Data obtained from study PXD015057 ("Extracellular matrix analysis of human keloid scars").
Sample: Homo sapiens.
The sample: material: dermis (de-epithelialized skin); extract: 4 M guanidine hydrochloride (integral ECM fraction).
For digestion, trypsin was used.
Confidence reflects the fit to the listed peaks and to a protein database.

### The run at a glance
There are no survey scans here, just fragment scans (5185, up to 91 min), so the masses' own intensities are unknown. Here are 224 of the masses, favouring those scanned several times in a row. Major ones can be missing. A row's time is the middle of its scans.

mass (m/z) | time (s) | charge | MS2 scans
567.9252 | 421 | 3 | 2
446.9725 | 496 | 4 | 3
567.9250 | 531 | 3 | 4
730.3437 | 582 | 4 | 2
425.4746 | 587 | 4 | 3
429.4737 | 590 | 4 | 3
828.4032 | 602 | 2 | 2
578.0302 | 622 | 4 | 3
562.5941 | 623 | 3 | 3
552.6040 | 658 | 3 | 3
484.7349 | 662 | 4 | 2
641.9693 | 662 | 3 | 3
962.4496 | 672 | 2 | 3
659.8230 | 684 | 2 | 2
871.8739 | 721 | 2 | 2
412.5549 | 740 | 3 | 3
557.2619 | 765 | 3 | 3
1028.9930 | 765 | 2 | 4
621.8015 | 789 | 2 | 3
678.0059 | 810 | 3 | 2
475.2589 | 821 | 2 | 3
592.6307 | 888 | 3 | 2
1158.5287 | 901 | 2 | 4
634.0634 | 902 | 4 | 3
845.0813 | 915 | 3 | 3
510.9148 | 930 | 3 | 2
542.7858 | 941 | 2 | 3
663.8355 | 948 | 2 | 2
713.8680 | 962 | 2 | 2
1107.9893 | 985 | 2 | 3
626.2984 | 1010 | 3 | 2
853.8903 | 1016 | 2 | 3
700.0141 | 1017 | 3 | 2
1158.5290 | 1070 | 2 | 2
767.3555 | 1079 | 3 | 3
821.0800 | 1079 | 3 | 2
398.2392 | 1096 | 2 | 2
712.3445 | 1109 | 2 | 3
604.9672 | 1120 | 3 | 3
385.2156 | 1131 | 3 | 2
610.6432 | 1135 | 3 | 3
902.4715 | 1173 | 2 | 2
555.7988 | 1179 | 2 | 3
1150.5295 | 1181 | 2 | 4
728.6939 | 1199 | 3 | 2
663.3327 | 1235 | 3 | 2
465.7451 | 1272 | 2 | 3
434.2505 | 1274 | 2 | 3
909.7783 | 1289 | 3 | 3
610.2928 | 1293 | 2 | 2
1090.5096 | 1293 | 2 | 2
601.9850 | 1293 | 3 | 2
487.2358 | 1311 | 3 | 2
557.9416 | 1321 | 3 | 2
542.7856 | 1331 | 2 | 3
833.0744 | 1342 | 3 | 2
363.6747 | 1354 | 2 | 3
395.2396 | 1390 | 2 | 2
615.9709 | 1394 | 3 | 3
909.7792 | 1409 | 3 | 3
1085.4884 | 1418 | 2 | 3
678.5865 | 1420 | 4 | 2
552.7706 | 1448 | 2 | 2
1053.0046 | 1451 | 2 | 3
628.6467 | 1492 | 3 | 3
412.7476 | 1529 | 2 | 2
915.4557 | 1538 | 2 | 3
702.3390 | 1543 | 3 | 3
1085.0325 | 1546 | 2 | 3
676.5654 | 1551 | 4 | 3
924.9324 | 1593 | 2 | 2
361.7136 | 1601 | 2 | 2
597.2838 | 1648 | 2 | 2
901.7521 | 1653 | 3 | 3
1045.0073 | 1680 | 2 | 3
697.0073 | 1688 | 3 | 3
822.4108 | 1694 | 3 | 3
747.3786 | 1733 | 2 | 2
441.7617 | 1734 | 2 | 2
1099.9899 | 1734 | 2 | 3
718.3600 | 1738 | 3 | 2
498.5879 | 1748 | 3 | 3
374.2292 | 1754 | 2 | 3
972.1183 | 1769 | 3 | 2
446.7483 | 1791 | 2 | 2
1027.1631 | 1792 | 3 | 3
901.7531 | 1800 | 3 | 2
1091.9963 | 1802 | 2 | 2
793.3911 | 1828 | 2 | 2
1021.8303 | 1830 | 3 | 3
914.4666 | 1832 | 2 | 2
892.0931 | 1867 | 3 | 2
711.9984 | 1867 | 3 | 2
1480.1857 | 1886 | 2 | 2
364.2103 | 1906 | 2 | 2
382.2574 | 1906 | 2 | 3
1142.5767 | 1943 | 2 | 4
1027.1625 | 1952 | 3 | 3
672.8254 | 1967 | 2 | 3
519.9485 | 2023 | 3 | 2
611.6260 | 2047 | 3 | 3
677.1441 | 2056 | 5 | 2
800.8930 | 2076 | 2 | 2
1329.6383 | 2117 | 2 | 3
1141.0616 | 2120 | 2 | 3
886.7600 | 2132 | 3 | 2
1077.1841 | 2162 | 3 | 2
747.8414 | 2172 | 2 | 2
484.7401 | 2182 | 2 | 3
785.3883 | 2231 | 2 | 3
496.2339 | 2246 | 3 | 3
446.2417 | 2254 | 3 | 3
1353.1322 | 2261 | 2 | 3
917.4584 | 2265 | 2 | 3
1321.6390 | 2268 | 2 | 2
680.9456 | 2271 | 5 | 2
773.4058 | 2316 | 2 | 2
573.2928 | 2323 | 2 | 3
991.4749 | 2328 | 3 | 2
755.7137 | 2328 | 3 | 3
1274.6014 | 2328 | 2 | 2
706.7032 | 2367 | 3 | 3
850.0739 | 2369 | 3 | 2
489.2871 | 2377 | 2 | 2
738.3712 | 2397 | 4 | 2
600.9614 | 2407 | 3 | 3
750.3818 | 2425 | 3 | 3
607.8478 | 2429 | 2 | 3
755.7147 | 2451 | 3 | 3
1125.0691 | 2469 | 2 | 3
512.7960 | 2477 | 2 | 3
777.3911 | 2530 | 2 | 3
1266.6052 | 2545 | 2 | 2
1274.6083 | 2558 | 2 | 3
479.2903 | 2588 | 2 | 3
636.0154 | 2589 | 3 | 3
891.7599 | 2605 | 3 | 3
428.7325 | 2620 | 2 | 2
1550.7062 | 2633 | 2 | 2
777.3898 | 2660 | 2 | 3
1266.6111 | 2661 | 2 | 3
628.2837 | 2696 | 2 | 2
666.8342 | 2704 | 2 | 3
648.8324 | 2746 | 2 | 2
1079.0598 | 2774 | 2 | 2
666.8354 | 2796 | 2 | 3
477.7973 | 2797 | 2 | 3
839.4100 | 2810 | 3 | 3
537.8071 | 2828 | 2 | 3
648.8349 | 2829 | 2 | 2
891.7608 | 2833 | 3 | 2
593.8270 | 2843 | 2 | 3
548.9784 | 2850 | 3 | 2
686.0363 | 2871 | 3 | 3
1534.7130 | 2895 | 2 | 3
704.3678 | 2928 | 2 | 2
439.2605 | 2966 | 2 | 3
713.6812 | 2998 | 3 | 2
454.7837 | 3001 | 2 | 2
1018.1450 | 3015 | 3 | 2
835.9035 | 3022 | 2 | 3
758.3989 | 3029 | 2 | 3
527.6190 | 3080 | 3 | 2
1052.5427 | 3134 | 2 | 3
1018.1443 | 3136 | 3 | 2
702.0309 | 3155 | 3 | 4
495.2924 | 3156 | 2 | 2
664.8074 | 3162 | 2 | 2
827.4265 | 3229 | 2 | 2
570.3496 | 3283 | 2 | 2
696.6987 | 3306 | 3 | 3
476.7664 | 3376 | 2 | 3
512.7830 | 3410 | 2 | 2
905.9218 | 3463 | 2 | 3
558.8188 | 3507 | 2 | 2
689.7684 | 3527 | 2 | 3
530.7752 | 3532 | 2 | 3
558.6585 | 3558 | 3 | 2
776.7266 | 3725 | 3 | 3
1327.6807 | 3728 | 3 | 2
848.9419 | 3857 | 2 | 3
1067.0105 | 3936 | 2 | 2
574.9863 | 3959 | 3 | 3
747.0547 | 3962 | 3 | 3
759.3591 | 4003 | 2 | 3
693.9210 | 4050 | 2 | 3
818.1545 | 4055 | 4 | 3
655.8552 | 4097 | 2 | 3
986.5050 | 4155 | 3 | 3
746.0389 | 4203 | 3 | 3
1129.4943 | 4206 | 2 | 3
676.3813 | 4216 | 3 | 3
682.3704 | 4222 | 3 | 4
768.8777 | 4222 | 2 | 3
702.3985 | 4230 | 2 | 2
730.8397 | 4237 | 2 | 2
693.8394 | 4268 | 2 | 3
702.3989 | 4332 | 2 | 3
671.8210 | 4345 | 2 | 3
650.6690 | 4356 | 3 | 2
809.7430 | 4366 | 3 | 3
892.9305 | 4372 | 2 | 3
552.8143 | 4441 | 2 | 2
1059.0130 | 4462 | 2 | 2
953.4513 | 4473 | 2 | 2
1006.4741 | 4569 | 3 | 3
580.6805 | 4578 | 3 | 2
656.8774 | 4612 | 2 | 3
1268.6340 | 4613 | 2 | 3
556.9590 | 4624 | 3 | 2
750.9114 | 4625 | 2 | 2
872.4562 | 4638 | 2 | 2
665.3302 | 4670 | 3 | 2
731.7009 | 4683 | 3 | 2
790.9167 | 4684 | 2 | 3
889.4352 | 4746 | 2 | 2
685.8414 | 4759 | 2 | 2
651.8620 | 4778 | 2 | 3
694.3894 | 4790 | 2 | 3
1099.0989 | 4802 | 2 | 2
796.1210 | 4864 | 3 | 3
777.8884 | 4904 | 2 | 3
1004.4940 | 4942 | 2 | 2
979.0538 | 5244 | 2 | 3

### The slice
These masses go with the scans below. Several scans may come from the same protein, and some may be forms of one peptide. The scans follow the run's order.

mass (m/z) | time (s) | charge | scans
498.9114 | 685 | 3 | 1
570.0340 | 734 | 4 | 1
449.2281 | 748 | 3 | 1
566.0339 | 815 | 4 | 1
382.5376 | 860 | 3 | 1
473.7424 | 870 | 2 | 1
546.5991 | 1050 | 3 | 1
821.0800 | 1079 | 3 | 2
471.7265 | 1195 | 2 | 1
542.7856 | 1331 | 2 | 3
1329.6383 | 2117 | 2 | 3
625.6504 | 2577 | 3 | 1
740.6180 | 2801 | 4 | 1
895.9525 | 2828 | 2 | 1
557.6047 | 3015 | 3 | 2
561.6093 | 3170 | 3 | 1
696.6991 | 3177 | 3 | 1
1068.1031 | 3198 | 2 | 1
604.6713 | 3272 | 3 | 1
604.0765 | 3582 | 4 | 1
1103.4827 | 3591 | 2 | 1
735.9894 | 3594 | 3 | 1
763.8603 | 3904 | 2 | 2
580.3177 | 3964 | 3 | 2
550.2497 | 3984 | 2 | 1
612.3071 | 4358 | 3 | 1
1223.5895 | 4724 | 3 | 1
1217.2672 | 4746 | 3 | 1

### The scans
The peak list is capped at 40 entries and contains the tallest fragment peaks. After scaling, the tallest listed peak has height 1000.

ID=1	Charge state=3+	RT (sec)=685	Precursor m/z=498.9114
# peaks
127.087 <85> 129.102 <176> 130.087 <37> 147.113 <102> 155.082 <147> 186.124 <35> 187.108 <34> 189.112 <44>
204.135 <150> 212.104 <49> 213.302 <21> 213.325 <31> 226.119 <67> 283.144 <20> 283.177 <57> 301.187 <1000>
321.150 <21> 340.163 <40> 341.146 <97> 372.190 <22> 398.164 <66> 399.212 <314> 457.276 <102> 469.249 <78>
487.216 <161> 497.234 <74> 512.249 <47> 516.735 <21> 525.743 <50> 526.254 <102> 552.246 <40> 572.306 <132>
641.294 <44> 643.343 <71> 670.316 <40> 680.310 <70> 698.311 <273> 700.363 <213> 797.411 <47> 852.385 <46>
Peak annotations: 147.113 (y1), 204.135 (y2), 301.187 (y3), 457.276 (y5), 572.306 (y6), 643.343 (y7), 700.363 (y8), 797.411 (y9), 399.212 (y9 2+), 487.216 (b5), 641.294 (b7), 321.150 (b7 2+), 698.311 (b8), 852.385 (b10), 129.102 (y1-H2O), 130.087 (y1-NH3), 186.124 (y2-H2O), 187.108 (y2-NH3), 283.177 (y3-H2O), 283.144 (b3-H2O), 340.163 (b4-H2O), 341.146 (b4-NH3), 670.316 (a8), 127.087 (internal-PG-CO), 155.082 (internal-PG), 212.104 (internal-PGG), 226.119 (internal-PGA), 497.234 (internal-PGADGV)
Top candidate: GDKGEPGGPGADGVPGK
Reliability: almost certain
Also possible: -
From: Collagen alpha-1(III) chain (COL3A1, P02461)

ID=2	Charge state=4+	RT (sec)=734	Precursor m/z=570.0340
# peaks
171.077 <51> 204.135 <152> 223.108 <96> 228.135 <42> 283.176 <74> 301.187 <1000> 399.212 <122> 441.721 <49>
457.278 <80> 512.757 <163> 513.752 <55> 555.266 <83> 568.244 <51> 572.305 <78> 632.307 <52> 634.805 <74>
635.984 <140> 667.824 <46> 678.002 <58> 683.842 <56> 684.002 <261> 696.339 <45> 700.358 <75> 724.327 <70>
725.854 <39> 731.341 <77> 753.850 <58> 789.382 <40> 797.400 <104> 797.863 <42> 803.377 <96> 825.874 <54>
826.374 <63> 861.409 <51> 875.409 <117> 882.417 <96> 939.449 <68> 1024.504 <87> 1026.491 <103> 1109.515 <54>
Peak annotations: 204.135 (y2), 301.187 (y3), 457.278 (y5), 572.305 (y6), 700.358 (y8), 399.212 (y9 2+), 1024.504 (y12), 512.757 (y12 2+), 635.984 (y21 3+), 684.002 (y23 3+), 228.135 (b3), 939.449 (b11), 683.842 (b15 2+), 789.382 (b18 2+), 283.176 (y3-H2O), 171.077 (internal-P[Oxidation]G)
Top candidate: GGLGSP[Oxidation]GPKGDKGEP[Oxidation]GGPGADGVPGK
Reliability: less likely
Also possible: -
From: Collagen alpha-1(III) chain (COL3A1, P02461), if the peptide is right

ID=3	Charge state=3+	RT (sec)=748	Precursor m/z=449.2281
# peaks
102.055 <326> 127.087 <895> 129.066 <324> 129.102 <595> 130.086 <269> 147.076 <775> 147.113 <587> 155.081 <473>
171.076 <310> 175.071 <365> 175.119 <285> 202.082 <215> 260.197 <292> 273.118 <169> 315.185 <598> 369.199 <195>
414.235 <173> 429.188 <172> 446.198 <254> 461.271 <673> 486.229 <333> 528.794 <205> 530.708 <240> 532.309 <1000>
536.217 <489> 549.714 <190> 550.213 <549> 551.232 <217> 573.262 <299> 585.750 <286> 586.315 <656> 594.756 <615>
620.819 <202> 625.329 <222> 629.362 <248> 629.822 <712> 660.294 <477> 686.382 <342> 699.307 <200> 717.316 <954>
Peak annotations: 147.113 (y1), 260.197 (y2), 461.271 (y4), 532.309 (y5), 629.362 (y6), 315.185 (y6 2+), 686.382 (y7), 528.794 (y10 2+), 629.822 (y12 2+), 175.071 (b2), 446.198 (b4), 660.294 (b6), 717.316 (b7), 129.102 (y1-H2O), 130.086 (y1-NH3), 620.819 (y12-H2O 2+), 699.307 (b7-H2O), 147.076 (a2), 127.087 (internal-GP-CO), 155.081 (internal-GP), 202.082 (internal-SN), 273.118 (internal-ASN), 486.229 (internal-DRVD)
Top candidate: SSDRVDGPASNLK
Reliability: almost certain
Also possible: -
From: Collagen alpha-3(VI) chain (COL6A3, P12111)

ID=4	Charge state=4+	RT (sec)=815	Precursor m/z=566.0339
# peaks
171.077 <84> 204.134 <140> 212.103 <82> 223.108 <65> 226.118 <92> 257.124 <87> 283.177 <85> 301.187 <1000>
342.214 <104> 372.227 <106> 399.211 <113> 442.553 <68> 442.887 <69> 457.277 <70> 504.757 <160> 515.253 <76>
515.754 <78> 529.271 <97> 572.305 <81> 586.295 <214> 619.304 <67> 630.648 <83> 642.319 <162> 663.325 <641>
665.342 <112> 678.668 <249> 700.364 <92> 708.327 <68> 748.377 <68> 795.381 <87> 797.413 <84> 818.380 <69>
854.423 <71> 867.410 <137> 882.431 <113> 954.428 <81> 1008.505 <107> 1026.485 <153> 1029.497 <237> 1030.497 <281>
Peak annotations: 204.134 (y2), 301.187 (y3), 457.277 (y5), 572.305 (y6), 700.364 (y8), 797.413 (y9), 399.211 (y9 2+), 1008.505 (y12), 504.757 (y12 2+), 630.648 (y21 3+), 678.668 (y23 3+), 1029.497 (b24 2+), 283.177 (y3-H2O), 171.077 (internal-P[Oxidation]G), 212.103 (internal-PGG), 226.118 (internal-PGA)
Top candidate: GGLGSP[Oxidation]GPKGDKGEPGGPGADGVPGK
Reliability: less likely
Also possible: -
From: Collagen alpha-1(III) chain (COL3A1, P02461), if the peptide is right

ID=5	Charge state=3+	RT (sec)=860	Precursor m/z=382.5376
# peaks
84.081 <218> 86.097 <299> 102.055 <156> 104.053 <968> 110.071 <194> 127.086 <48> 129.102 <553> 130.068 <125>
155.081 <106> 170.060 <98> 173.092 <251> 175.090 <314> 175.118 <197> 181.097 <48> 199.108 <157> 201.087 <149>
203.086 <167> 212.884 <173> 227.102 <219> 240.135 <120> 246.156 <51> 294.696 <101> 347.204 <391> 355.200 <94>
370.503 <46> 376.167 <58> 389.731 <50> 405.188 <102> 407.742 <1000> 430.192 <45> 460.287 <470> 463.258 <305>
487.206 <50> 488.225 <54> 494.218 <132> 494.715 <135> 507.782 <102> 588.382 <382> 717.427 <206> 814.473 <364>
Peak annotations: 175.118 (y1), 246.156 (y2), 347.204 (y3), 460.287 (y4), 588.382 (y5), 294.696 (y5 2+), 717.427 (y6), 814.473 (y7), 407.742 (y7 2+), 507.782 (y9 2+), 203.086 (b2), 463.258 (y8-H2O 2+), 175.090 (a2), 155.081 (internal-TA-H2O), 173.092 (internal-TA), 199.108 (internal-EP-CO), 201.087 (internal-AE), 227.102 (internal-EP), 355.200 (internal-PEK), 84.081 (Imm-K-NH3), 86.097 (Imm-L/I), 102.055 (Imm-E), 104.053 (Imm-M)
Top candidate: MAEPEKLTAR
Reliability: almost certain
Also possible: -
From: Sushi repeat-containing protein SRPX2 (SRPX2, O60687)

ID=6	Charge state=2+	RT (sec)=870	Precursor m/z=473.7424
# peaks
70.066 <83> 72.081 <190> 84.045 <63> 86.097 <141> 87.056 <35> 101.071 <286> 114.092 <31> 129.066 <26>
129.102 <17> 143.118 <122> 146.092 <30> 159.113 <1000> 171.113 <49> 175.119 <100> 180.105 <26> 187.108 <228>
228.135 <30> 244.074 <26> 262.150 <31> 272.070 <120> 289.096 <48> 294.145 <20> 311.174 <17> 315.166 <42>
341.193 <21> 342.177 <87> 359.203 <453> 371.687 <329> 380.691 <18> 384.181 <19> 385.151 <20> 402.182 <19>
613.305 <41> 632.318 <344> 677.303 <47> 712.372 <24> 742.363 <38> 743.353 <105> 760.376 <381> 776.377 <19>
Peak annotations: 175.119 (y1), 262.150 (y2), 359.203 (y3), 632.318 (y5), 760.376 (y6), 380.691 (y6 2+), 187.108 (b2), 315.166 (b3), 341.193 (y3-H2O), 342.177 (y3-NH3), 228.135 (y4-NH3 2+), 742.363 (y6-H2O), 743.353 (y6-NH3), 371.687 (y6-H2O 2+), 159.113 (a2), 289.096 (internal-QC[Carbamidomethyl]), 402.182 (internal-QC[Carbamidomethyl]L), 70.066 (Imm-P), 72.081 (Imm-V), 84.045 (Imm-Q-NH3), 86.097 (Imm-L/I), 101.071 (Imm-Q)
Top candidate: SVQC[Carbamidomethyl]LPSR
Reliability: almost certain
Also possible: -
From: Sushi repeat-containing protein SRPX2 (SRPX2, O60687)

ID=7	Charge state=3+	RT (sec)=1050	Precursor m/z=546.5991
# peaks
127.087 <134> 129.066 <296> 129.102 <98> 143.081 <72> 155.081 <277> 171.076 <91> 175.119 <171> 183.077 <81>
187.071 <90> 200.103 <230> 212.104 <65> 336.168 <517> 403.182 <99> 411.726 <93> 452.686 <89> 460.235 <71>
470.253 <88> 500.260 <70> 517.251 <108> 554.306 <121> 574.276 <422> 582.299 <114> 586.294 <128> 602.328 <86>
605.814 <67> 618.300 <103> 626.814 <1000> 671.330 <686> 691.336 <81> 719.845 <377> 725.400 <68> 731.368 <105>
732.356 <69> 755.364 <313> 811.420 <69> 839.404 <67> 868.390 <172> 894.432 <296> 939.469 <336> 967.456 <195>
Peak annotations: 175.119 (y1), 460.235 (y4), 517.251 (y5), 574.276 (y6), 671.330 (y7), 336.168 (y7 2+), 626.814 (y13 2+), 691.336 (y14 2+), 719.845 (y15 2+), 755.364 (y16 2+), 129.066 (b2), 200.103 (b3), 868.390 (b10), 967.456 (b11), 618.300 (y13-NH3 2+), 939.469 (a11), 127.087 (internal-PG-CO), 143.081 (internal-AA), 155.081 (internal-PG), 187.071 (internal-GE), 212.104 (internal-PGG), 582.299 (internal-PGRDGV)
Top candidate: GAAGEPGRDGVPGGPGMR
Reliability: almost certain
Also possible: -
From: Collagen alpha-1(III) chain (COL3A1, P02461)

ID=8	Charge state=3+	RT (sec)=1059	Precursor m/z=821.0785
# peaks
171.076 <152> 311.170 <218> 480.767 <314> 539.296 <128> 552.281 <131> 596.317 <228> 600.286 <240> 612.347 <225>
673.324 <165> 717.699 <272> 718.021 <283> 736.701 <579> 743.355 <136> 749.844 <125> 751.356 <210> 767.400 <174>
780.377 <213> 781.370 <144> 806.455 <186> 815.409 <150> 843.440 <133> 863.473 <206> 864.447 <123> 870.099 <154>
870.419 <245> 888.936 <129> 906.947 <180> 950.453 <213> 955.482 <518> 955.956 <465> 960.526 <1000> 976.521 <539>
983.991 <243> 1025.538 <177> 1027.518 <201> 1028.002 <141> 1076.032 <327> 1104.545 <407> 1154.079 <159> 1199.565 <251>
Peak annotations: 539.296 (y5), 596.317 (y6), 806.455 (y8), 863.473 (y9), 960.526 (y10), 480.767 (y10 2+), 906.947 (y19 2+), 955.482 (y20 2+), 983.991 (y21 2+), 1027.518 (y22 2+), 1076.032 (y23 2+), 1104.545 (y24 2+), 736.701 (y24 3+), 1154.079 (y25 2+), 311.170 (b4), 552.281 (b7), 751.356 (b17 2+), 815.409 (prec-NH3 3+), 171.076 (internal-P[Oxidation]G)
Top candidate: GPVGPSGPP[Oxidation]GKDGTSGHPGPIGPP[Oxidation]GPR
Reliability: less likely
Also possible: -
From: Collagen alpha-1(III) chain (COL3A1, P02461), if the peptide is right

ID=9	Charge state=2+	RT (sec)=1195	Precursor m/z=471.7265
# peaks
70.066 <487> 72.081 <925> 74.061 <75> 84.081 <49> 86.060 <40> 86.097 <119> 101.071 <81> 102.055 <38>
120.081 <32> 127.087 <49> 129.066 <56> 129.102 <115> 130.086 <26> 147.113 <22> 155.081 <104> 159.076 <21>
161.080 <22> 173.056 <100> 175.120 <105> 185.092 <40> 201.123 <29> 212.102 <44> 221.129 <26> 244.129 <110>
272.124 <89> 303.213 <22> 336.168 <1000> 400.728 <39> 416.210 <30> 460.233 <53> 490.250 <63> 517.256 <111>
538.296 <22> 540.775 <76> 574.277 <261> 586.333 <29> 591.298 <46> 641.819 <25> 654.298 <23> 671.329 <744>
Relative to scan 7, this peptide measures about 695.34 Da lighter. Recurring here: scan 7's y1, y4, y5, y6, y7 and y7 2+. Shifted by that mass: that scan's b10 to 173.056 (b2 here), b11 to 272.124 (b3 here).
Peak annotations: 175.120 (y1), 460.233 (y4), 517.256 (y5), 574.277 (y6), 671.329 (y7), 336.168 (y7 2+), 173.056 (b2), 272.124 (b3), 654.298 (y7-NH3), 244.129 (a3), 127.087 (internal-PG-CO), 155.081 (internal-PG), 212.102 (internal-PGG), 70.066 (Imm-P), 72.081 (Imm-V)
Top candidate: DGVPGGPGMR
Reliability: almost certain
Also possible: -
From: Collagen alpha-1(III) chain (COL3A1, P02461)

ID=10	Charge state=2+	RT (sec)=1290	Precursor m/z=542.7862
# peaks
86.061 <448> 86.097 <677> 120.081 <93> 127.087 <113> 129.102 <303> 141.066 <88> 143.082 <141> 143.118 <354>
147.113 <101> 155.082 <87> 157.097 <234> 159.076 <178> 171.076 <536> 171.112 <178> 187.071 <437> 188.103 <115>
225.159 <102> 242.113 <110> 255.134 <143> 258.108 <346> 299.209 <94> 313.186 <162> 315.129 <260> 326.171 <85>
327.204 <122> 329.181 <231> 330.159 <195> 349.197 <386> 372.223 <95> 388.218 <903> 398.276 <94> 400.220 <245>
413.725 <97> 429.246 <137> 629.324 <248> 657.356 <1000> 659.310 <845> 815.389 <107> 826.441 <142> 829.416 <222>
Peak annotations: 147.113 (y1), 388.218 (y4), 657.356 (y7), 329.181 (y7 2+), 187.071 (b2), 258.108 (b3), 315.129 (b4), 129.102 (y1-H2O), 159.076 (a2), 242.113 (internal-P[Oxidation]GA), 86.097 (Imm-L/I)
Top candidate: GEAGIP[Oxidation]GVP[Oxidation]GAK
Reliability: more likely than not
Also possible: -
From: Collagen alpha-1(III) chain (COL3A1, P02461), if the peptide is right

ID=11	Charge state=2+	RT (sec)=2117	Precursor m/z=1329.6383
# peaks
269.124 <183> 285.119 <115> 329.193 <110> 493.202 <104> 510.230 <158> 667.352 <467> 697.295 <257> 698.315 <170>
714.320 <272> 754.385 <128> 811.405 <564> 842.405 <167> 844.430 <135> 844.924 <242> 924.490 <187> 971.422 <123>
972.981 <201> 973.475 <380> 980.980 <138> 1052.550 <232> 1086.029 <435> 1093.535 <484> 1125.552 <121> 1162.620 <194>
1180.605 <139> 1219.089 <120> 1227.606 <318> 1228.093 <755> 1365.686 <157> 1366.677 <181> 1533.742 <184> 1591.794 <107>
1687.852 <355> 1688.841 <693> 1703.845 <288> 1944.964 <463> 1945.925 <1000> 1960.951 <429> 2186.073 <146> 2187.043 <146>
Peak annotations: 329.193 (y3), 667.352 (y7), 754.385 (y8), 811.405 (y9), 924.490 (y10), 1052.550 (y12), 1180.605 (y13), 1365.686 (y15), 1687.852 (y19), 844.430 (y19 2+), 1944.964 (y22), 972.981 (y22 2+), 2186.073 (y25), 1093.535 (y25 2+), 714.320 (b8), 971.422 (b11), 1219.089 (y28-NH3 2+), 697.295 (b8-NH3), 269.124 (internal-PGN), 285.119 (internal-GNP[Oxidation]), 510.230 (internal-PGNP[Oxidation]GA), 844.924 (y19 2+ 13C), 973.475 (y22 2+ 13C), 1688.841 (y19 13C)
Top candidate: GFPGNP[Oxidation]GAP[Oxidation]GSPGPAGQQGAIGSP[Oxidation]GPAGPR
Reliability: less likely
Also possible: -
From: Collagen alpha-1(III) chain (COL3A1, P02461), if the peptide is right

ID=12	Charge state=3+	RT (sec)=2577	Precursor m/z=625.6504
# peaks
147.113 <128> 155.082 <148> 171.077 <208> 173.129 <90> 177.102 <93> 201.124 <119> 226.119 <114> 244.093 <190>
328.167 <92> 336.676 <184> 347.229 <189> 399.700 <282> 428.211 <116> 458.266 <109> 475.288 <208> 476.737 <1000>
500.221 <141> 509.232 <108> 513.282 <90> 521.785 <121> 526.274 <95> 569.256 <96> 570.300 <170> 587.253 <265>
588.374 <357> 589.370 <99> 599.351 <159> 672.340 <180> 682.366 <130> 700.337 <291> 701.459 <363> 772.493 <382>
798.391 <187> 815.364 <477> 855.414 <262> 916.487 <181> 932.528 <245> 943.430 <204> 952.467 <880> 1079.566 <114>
Peak annotations: 147.113 (y1), 347.229 (y3), 475.288 (y4), 588.374 (y5), 701.459 (y6), 772.493 (y7), 932.528 (y8), 500.221 (b5), 587.253 (b6), 700.337 (b7), 815.364 (b8), 943.430 (b9), 458.266 (y4-NH3), 521.785 (y9-H2O 2+), 672.340 (a7), 173.129 (internal-SI-CO), 201.124 (internal-SI), 244.093 (internal-DQ)
Top candidate: GNRGDSIDQC[Carbamidomethyl]ALIQSIK
Reliability: almost certain
Also possible: -
From: Collagen alpha-3(VI) chain (COL6A3, P12111)

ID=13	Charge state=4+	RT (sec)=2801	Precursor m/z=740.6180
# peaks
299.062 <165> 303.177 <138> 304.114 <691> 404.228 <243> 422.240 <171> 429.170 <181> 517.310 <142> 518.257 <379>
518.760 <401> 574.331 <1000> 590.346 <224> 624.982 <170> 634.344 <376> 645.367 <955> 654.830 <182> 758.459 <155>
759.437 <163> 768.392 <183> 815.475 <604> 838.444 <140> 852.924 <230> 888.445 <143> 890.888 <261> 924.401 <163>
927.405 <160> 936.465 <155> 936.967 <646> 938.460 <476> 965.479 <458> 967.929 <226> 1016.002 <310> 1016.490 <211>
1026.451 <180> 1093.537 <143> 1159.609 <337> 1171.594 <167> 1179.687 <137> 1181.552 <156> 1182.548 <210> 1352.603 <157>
Peak annotations: 303.177 (y3), 404.228 (y4), 517.310 (y5), 574.331 (y6), 645.367 (y7), 758.459 (y8), 815.475 (y9), 1179.687 (y13), 590.346 (y13 2+), 429.170 (b5), 890.888 (b20 2+), 967.929 (b22 2+), 422.240 (internal-PGPLG)
Top candidate: GDAGQP[Oxidation]GEKGSP[Oxidation]GAQGP[Oxidation]P[Oxidation]GAPGPLGIAGITGAR
Reliability: less likely
Also possible: -
From: Collagen alpha-1(III) chain (COL3A1, P02461), if the peptide is right

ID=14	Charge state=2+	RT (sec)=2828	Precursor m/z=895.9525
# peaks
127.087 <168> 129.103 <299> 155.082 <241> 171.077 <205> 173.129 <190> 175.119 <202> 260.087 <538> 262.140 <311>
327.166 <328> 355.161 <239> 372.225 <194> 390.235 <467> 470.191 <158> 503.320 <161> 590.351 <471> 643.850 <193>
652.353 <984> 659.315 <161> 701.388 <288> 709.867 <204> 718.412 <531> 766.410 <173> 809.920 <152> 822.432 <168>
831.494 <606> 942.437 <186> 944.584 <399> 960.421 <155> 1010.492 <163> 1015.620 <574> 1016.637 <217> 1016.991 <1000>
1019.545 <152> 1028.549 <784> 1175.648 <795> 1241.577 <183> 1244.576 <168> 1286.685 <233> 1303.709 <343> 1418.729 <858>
Peak annotations: 262.140 (y2), 390.235 (y3), 503.320 (y4), 590.351 (y5), 718.412 (y6), 831.494 (y7), 944.584 (y8), 1015.620 (y9), 1175.648 (y10), 1303.709 (y11), 652.353 (y11 2+), 1418.729 (y12), 709.867 (y12 2+), 766.410 (y13 2+), 809.920 (y14 2+), 260.087 (b3), 960.421 (b9), 129.103 (y1-H2O), 372.225 (y3-H2O), 701.388 (y6-NH3), 1286.685 (y11-NH3), 643.850 (y11-NH3 2+), 355.161 (b4-H2O), 470.191 (b5-H2O)
Top candidate: GDSIDQC[Carbamidomethyl]ALIQSIKDK
Reliability: almost certain
Also possible: -
From: Collagen alpha-3(VI) chain (COL6A3, P12111)

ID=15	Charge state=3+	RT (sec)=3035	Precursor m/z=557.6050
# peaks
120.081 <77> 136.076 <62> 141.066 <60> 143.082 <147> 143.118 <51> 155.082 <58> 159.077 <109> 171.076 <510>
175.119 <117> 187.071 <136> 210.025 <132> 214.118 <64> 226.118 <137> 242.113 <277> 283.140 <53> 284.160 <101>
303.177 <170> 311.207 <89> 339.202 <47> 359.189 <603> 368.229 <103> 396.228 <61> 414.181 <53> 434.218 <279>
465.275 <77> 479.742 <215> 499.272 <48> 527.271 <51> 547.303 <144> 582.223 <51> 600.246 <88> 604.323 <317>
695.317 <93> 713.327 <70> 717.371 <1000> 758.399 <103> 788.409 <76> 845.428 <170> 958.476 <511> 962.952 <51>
Peak annotations: 175.119 (y1), 303.177 (y3), 434.218 (y4), 547.303 (y5), 604.323 (y6), 717.371 (y7), 359.189 (y7 2+), 788.409 (y8), 845.428 (y9), 958.476 (y10), 479.742 (y10 2+), 187.071 (b2), 600.246 (b7), 713.327 (b8), 695.317 (b8-H2O), 159.077 (a2), 143.082 (internal-P[Oxidation]G-CO), 155.082 (internal-GP), 171.076 (internal-P[Oxidation]G), 226.118 (internal-GPA), 242.113 (internal-P[Oxidation]GA), 283.140 (internal-GPAG), 284.160 (internal-GIP[Oxidation]), 339.202 (internal-PAGI)
Top candidate: GEMGPAGIP[Oxidation]GAP[Oxidation]GLMGAR
Reliability: almost certain
Also possible: -
From: Collagen alpha-1(III) chain (COL3A1, P02461)

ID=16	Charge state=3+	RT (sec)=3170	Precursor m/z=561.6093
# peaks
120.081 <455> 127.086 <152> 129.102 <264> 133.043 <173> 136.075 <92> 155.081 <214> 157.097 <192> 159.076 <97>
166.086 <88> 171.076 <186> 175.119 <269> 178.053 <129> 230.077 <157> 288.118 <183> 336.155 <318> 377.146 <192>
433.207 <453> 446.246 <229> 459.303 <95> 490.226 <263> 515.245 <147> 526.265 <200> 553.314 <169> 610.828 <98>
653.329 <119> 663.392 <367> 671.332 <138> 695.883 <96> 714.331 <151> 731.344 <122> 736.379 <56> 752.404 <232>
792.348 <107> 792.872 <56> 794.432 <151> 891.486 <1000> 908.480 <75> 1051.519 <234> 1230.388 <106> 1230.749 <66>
Peak annotations: 175.119 (y1), 459.303 (y4), 663.392 (y6), 794.432 (y7), 891.486 (y8), 446.246 (y8 2+), 1051.519 (y9), 526.265 (y9 2+), 714.331 (y12 2+), 157.097 (b2), 129.102 (a2), 230.077 (internal-ND), 377.146 (internal-NDF), 120.081 (Imm-F), 133.043 (Imm-C(cam))
Top candidate: VGVNDFC[Carbamidomethyl]PMGFGVKR
Reliability: almost certain
Also possible: -
From: Biglycan (BGN, P21810)

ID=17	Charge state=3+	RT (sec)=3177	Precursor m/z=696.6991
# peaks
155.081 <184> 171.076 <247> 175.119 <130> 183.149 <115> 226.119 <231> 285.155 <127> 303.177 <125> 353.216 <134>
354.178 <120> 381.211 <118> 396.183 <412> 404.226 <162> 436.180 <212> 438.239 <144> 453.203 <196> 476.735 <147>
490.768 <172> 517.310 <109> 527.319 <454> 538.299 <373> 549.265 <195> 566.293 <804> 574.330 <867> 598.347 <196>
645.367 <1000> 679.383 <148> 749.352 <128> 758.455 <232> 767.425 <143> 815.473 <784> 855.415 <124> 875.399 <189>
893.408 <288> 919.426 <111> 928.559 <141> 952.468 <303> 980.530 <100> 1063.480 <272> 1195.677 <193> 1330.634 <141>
Peak annotations: 175.119 (y1), 303.177 (y3), 404.226 (y4), 517.310 (y5), 574.330 (y6), 645.367 (y7), 758.455 (y8), 815.473 (y9), 928.559 (y10), 1195.677 (y13), 598.347 (y13 2+), 767.425 (y17 2+), 893.408 (b11), 1063.480 (b13), 1330.634 (b16), 875.399 (b11-H2O), 155.081 (internal-PG), 171.076 (internal-P[Oxidation]G), 226.119 (internal-PGA), 354.178 (internal-PGAQ), 381.211 (internal-P[Oxidation]GPL)
Top candidate: GSPGAQGPP[Oxidation]GAP[Oxidation]GPLGIAGITGAR
Reliability: about even
Also possible: GSP[Oxidation]GAQGPPGAP[Oxidation]GPLGIAGITGAR (less likely)
These differ only in where the modification sits.
From: Collagen alpha-1(III) chain (COL3A1, P02461), if the peptide is right

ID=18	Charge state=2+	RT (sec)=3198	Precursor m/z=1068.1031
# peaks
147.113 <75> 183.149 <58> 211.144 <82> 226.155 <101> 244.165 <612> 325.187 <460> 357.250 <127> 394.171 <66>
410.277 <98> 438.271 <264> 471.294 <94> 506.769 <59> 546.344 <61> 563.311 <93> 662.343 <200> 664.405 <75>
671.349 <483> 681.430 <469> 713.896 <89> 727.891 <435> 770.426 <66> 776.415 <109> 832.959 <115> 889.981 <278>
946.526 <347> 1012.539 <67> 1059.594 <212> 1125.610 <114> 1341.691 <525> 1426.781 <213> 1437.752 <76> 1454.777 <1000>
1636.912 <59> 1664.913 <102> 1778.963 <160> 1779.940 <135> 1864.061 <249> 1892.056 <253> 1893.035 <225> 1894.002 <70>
Peak annotations: 147.113 (y1), 244.165 (y2), 357.250 (y3), 471.294 (y4), 681.430 (y6), 546.344 (b4), 770.426 (b6), 1012.539 (b8), 1125.610 (b9), 563.311 (b9 2+), 1341.691 (b11), 671.349 (b11 2+), 1454.777 (b12), 727.891 (b12 2+), 776.415 (b13 2+), 1664.913 (b14), 832.959 (b14 2+), 1778.963 (b15), 889.981 (b15 2+), 946.526 (b16 2+), 226.155 (y2-H2O), 664.405 (y6-NH3), 662.343 (b11-H2O 2+), 1437.752 (b12-NH3), 1426.781 (a12), 1636.912 (a14), 1059.594 (prec-NH3 2+), 183.149 (internal-IP-CO), 211.144 (internal-IP), 325.187 (internal-PLN), 438.271 (internal-IPLN)
Top candidate: RLYLSHNQLSEIPLNLPK
Reliability: almost certain
Also possible: -
From: Asporin (ASPN, Q9BXN1)

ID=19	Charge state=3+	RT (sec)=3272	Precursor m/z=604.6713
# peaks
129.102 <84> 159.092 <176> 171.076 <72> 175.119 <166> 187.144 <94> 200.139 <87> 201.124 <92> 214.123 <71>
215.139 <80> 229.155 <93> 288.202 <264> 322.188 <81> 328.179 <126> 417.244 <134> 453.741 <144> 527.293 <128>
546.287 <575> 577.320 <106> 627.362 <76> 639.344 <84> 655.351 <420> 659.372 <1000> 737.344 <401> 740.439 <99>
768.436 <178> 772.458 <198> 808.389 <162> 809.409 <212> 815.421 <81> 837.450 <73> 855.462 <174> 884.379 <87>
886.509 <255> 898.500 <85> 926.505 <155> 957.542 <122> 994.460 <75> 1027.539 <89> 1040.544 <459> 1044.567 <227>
Peak annotations: 175.119 (y1), 288.202 (y2), 417.244 (y3), 546.287 (y4), 659.372 (y5), 772.458 (y6), 957.542 (y8), 1044.567 (y9), 527.293 (b4), 655.351 (b5), 328.179 (b5 2+), 768.436 (b6), 855.462 (b7), 926.505 (b8), 1040.544 (b9), 577.320 (b10 2+), 1027.539 (y9-NH3), 837.450 (b7-H2O), 740.439 (a6), 201.124 (internal-LS)
Top candidate: IREQQLSANIIEELR
Reliability: almost certain
Also possible: -
From: Sushi repeat-containing protein SRPX2 (SRPX2, O60687)

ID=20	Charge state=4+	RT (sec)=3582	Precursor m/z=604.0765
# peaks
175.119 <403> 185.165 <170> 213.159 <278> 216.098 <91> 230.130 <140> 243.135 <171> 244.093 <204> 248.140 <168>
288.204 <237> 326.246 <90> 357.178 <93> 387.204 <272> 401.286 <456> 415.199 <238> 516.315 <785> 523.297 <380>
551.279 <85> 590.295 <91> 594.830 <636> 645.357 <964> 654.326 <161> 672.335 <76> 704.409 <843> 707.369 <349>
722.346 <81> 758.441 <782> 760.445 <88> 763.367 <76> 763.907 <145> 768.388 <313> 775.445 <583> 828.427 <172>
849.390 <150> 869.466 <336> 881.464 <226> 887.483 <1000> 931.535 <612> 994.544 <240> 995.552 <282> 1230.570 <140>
Peak annotations: 175.119 (y1), 288.204 (y2), 401.286 (y3), 516.315 (y4), 645.357 (y5), 758.441 (y6), 887.483 (y7), 244.093 (b2), 357.178 (b3), 722.346 (b6), 551.279 (b9 2+), 707.369 (b12 2+), 763.907 (b13 2+), 828.427 (b14 2+), 869.466 (y7-H2O), 590.295 (b5-NH3), 216.098 (a2), 243.135 (internal-EL)
Top candidate: NELHLDHNKIQAIELEDLLR
Reliability: almost certain
Also possible: -
From: Biglycan (BGN, P21810)

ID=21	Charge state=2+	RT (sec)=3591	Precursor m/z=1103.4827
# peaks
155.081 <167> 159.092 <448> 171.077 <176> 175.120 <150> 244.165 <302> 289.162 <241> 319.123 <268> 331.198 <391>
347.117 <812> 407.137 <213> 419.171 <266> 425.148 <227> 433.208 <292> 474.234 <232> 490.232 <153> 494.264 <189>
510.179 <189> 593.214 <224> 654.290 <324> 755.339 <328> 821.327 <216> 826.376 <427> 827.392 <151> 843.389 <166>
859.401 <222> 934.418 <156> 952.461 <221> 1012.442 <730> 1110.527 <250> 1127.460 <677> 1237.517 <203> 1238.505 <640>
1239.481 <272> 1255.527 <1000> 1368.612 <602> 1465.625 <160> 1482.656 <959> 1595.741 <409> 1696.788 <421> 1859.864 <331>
Peak annotations: 244.165 (y2), 331.198 (y3), 494.264 (y4), 654.290 (y5), 755.339 (y6), 826.376 (y7), 1012.442 (y9), 1127.460 (y10), 1255.527 (y11), 1368.612 (y12), 1482.656 (y13), 1595.741 (y14), 1696.788 (y15), 1859.864 (y16), 347.117 (b2), 510.179 (b3), 1237.517 (y11-H2O), 1238.505 (y11-NH3), 1465.625 (y13-NH3), 593.214 (b4-H2O), 821.327 (b6-NH3), 934.418 (b7-NH3), 319.123 (a2), 407.137 (internal-C[Carbamidomethyl]YT-H2O), 425.148 (internal-C[Carbamidomethyl]YT), 159.092 (Imm-W)
Top candidate: WC[Carbamidomethyl]YTLNIQDGEATC[Carbamidomethyl]YSPK
Reliability: almost certain
Also possible: -
From: Sushi repeat-containing protein SRPX2 (SRPX2, O60687)

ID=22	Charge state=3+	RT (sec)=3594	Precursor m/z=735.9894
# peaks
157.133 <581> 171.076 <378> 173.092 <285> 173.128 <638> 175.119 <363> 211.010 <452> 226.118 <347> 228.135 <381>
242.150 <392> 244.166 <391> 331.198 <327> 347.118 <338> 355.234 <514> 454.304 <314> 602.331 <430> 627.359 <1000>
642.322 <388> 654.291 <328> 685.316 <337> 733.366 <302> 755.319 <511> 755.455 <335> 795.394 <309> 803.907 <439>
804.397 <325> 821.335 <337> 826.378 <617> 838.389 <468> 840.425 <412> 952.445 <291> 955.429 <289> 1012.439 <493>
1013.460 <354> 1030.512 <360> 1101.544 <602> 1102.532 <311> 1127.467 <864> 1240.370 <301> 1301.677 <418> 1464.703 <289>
The same neutral mass as scan 21, in a different charge state and at about the same time. Recurring here: scan 21's b2, y2, y3, y5, y7, y9 and y10.
Peak annotations: 244.166 (y2), 331.198 (y3), 654.291 (y5), 826.378 (y7), 955.429 (y8), 1012.439 (y9), 1127.467 (y10), 347.118 (b2), 821.335 (b6-NH3)
Top candidate: WC[Carbamidomethyl]YTLNIQDGEATC[Carbamidomethyl]YSPK
Reliability: highly likely
Also possible: -
From: Sushi repeat-containing protein SRPX2 (SRPX2, O60687)

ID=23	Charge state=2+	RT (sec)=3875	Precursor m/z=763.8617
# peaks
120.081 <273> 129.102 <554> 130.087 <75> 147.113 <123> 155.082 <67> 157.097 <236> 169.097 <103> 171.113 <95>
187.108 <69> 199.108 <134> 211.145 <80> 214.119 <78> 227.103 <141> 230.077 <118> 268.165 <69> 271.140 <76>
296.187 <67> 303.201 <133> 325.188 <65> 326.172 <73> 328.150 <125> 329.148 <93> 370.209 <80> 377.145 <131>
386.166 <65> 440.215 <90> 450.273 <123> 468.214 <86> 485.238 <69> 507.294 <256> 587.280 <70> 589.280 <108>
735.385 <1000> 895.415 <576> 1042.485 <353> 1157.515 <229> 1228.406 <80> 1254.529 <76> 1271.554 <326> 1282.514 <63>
Relative to scan 16, the neutral mass is about 156.10 Da lighter. The peaks in common include that scan's b2. Shifted by that mass: scan 16's y4 to 303.201 (y3 here), y6 to 507.294 (y5 here), y8 to 735.385 (y7 here), y9 to 895.415 (y8 here).
Peak annotations: 147.113 (y1), 303.201 (y3), 450.273 (y4), 507.294 (y5), 735.385 (y7), 895.415 (y8), 1042.485 (y9), 1157.515 (y10), 1271.554 (y11), 157.097 (b2), 370.209 (b4), 485.238 (b5), 130.087 (y1-NH3), 1254.529 (y11-NH3), 468.214 (b5-NH3), 129.102 (a2), 214.119 (internal-VN), 230.077 (internal-ND), 271.140 (internal-GVN), 329.148 (internal-VND), 377.145 (internal-NDF), 386.166 (internal-GVND), 589.280 (internal-PMGFGV), 120.081 (Imm-F)
Top candidate: VGVNDFC[Carbamidomethyl]PMGFGVK
Reliability: almost certain
Also possible: -
From: Biglycan (BGN, P21810)

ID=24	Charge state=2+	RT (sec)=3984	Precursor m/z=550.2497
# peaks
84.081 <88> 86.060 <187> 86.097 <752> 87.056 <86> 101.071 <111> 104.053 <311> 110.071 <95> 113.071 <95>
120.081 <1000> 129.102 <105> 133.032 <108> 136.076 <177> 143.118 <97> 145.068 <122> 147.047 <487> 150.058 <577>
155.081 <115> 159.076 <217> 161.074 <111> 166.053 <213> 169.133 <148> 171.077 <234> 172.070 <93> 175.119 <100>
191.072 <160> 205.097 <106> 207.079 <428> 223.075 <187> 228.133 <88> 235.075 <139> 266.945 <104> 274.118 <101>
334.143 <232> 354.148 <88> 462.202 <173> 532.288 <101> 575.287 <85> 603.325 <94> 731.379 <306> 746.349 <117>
Peak annotations: 150.058 (y1), 207.079 (y2), 354.148 (y3), 235.075 (b2), 334.143 (b3), 462.202 (b4), 575.287 (b5), 746.349 (b7), 171.077 (b2-CH4SO), 172.070 (internal-GN), 205.097 (internal-FG), 228.133 (internal-VQ), 86.097 (Imm-L/I), 87.056 (Imm-N), 101.071 (Imm-Q), 104.053 (Imm-M), 120.081 (Imm-F)
Top candidate: M[Oxidation]SVQLGNFGM
Reliability: almost certain
Also possible: -
From: Asporin (ASPN, Q9BXN1)

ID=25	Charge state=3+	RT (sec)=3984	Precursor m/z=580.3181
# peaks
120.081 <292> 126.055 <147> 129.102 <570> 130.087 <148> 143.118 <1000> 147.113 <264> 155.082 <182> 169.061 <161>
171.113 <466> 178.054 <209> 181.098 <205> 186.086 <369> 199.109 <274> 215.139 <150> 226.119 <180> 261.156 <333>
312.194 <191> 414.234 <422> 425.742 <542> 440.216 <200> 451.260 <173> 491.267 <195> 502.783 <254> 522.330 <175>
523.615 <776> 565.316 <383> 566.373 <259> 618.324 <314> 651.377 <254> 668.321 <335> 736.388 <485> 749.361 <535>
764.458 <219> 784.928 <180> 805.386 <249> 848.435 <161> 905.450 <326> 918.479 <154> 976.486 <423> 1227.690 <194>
Peak annotations: no assignments
Top candidate: not identified

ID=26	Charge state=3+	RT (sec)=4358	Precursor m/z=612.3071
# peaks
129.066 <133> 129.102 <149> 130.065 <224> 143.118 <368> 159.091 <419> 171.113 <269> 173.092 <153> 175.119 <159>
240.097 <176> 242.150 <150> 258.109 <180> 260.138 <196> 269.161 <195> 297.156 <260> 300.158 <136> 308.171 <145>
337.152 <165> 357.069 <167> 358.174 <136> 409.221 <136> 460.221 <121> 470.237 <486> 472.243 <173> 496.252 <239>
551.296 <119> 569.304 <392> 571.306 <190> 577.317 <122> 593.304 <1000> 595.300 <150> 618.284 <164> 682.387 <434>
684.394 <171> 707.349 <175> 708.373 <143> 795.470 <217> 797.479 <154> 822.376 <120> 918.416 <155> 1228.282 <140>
Peak annotations: 175.119 (y1), 409.221 (y3), 496.252 (y4), 593.304 (y5), 297.156 (y5 2+), 707.349 (y6), 595.300 (b5), 260.138 (a2), 308.171 (internal-GLH), 159.091 (Imm-W)
Top candidate: TWGLHLFSWNPSYAR
Reliability: almost certain
Also possible: -
From: Lactadherin (MFGE8, Q08431)

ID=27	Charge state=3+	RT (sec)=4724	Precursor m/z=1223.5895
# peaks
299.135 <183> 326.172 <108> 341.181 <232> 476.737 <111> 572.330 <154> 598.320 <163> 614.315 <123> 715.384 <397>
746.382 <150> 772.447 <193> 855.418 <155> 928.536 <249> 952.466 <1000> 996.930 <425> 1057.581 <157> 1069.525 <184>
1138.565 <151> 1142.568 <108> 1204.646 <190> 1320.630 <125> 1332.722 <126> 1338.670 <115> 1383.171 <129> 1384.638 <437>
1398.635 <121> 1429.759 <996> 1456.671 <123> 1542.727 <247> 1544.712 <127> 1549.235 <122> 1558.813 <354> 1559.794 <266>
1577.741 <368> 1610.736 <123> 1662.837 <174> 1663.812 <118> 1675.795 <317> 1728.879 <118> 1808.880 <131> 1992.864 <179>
Peak annotations: 572.330 (y4), 772.447 (y6), 928.536 (y8), 1057.581 (y9), 1204.646 (y10), 1429.759 (y13), 715.384 (y13 2+), 1558.813 (y14), 1384.638 (b13), 1398.635 (b27 2+), 1320.630 (b13-CH4SO), 1577.741 (b15-NH3), 326.172 (internal-PLD)
Top candidate: GMNALHVLEM[Oxidation]SANPLDNN[Deamidated]GIEPGAFEGVTVFHIR via the M+2 peak
Reliability: more likely than not
Also possible: GMNALHVLEM[Oxidation]SANPLDN[Deamidated]NGIEPGAFEGVTVFHIR via the M+2 peak (less likely)
From: Asporin (ASPN, Q9BXN1)

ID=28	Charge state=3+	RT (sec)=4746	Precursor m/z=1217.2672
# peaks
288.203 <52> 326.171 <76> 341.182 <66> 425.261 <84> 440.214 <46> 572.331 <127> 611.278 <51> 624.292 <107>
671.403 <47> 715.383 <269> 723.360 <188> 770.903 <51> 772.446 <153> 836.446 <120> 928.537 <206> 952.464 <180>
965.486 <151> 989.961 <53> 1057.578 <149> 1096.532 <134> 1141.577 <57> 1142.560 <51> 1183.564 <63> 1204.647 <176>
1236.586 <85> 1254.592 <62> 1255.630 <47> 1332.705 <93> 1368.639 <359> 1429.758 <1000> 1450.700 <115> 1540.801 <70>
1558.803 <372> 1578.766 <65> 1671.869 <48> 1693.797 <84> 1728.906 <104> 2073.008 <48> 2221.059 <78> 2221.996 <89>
Peak annotations: 288.203 (y2), 425.261 (y3), 572.331 (y4), 671.403 (y5), 772.446 (y6), 928.537 (y8), 1057.578 (y9), 1204.647 (y10), 1332.705 (y12), 1429.758 (y13), 715.383 (y13 2+), 1558.803 (y14), 1671.869 (y15), 1728.906 (y16), 1141.577 (y21 2+), 624.292 (b6), 723.360 (b7), 836.446 (b8), 965.486 (b9), 1096.532 (b10), 1183.564 (b11), 1254.592 (b12), 1368.639 (b13), 1578.766 (b15), 1693.797 (b16), 989.961 (b19 2+), 2221.059 (b21), 1540.801 (y14-H2O), 770.903 (y14-H2O 2+), 1236.586 (b12-H2O), 326.171 (internal-PLD), 440.214 (internal-NPLD), 611.278 (internal-PLDNNG)
Top candidate: GMNALHVLEMSANPLDNNGIEPGAFEGVTVFHIR
Reliability: almost certain
Also possible: -
From: Asporin (ASPN, Q9BXN1)

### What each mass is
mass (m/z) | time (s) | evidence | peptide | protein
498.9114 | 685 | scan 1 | GDKGEPGGPGADGVPGK | COL3A1
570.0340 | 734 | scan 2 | GGLGSP[Oxidation]GPKGDKGEP[Oxidation]GGPGADGVPGK (only a guess) | COL3A1, if the peptide is right
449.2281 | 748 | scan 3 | SSDRVDGPASNLK | COL6A3
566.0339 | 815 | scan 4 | GGLGSP[Oxidation]GPKGDKGEPGGPGADGVPGK (only a guess) | COL3A1, if the peptide is right
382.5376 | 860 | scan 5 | MAEPEKLTAR | SRPX2
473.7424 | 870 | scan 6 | SVQC[Carbamidomethyl]LPSR | SRPX2
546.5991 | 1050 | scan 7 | GAAGEPGRDGVPGGPGMR | COL3A1
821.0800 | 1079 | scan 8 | GPVGPSGPP[Oxidation]GKDGTSGHPGPIGPP[Oxidation]GPR (only a guess) | COL3A1, if the peptide is right
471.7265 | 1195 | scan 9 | DGVPGGPGMR | COL3A1
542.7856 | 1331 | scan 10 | GEAGIP[Oxidation]GVP[Oxidation]GAK (uncertain) | COL3A1, if the peptide is right
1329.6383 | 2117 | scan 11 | GFPGNP[Oxidation]GAP[Oxidation]GSPGPAGQQGAIGSP[Oxidation]GPAGPR (only a guess) | COL3A1, if the peptide is right
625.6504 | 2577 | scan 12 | GNRGDSIDQC[Carbamidomethyl]ALIQSIK | COL6A3
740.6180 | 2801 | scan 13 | GDAGQP[Oxidation]GEKGSP[Oxidation]GAQGP[Oxidation]P[Oxidation]GAPGPLGIAGITGAR (only a guess) | COL3A1, if the peptide is right
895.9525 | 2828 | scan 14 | GDSIDQC[Carbamidomethyl]ALIQSIKDK | COL6A3
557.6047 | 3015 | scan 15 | GEMGPAGIP[Oxidation]GAP[Oxidation]GLMGAR | COL3A1
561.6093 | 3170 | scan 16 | VGVNDFC[Carbamidomethyl]PMGFGVKR | BGN
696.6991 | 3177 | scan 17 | GSPGAQGPP[Oxidation]GAP[Oxidation]GPLGIAGITGAR (uncertain) | COL3A1, if the peptide is right
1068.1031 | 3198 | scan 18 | RLYLSHNQLSEIPLNLPK | ASPN
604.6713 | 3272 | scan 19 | IREQQLSANIIEELR | SRPX2
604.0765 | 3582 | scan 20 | NELHLDHNKIQAIELEDLLR | BGN
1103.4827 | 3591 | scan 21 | WC[Carbamidomethyl]YTLNIQDGEATC[Carbamidomethyl]YSPK | SRPX2
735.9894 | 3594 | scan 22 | WC[Carbamidomethyl]YTLNIQDGEATC[Carbamidomethyl]YSPK | SRPX2
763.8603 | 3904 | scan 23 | VGVNDFC[Carbamidomethyl]PMGFGVK | BGN
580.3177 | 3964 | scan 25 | unassigned | -
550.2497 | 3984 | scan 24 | M[Oxidation]SVQLGNFGM | ASPN
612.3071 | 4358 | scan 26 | TWGLHLFSWNPSYAR | MFGE8
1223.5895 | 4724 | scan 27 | GMNALHVLEM[Oxidation]SANPLDNN[Deamidated]GIEPGAFEGVTVFHIR via the M+2 peak (uncertain) | ASPN
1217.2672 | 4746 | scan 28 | GMNALHVLEMSANPLDNNGIEPGAFEGVTVFHIR | ASPN

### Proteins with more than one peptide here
- Scans 1, 7, 9 and 15: 4 peptides of Collagen alpha-1(III) chain (COL3A1, P02461). These scans cover residues 396-413, 519-536 and 741-757 of its 1466 residues. Scans 2, 4, 8, 10, 11, 13 and 17 may belong here too.
- Scans 3, 12 and 14: 3 peptides of Collagen alpha-3(VI) chain (COL6A3, P12111). These scans cover residues 952-964 and 2368-2386 of its 3177 residues.
- Scans 5, 6, 19, 21 and 22: 4 peptides of Sushi repeat-containing protein SRPX2 (SRPX2, O60687). These scans cover residues 58-75, 102-109, 193-202 and 392-406 of its 465 residues.
- Scans 16, 20 and 23: 3 peptides of Biglycan (BGN, P21810). These scans cover residues 232-251 and 315-329 of its 368 residues.
- Scans 18, 24, 27 and 28: 3 peptides of Asporin (ASPN, Q9BXN1). These scans cover residues 154-171, 193-226 and 371-380 of its 380 residues.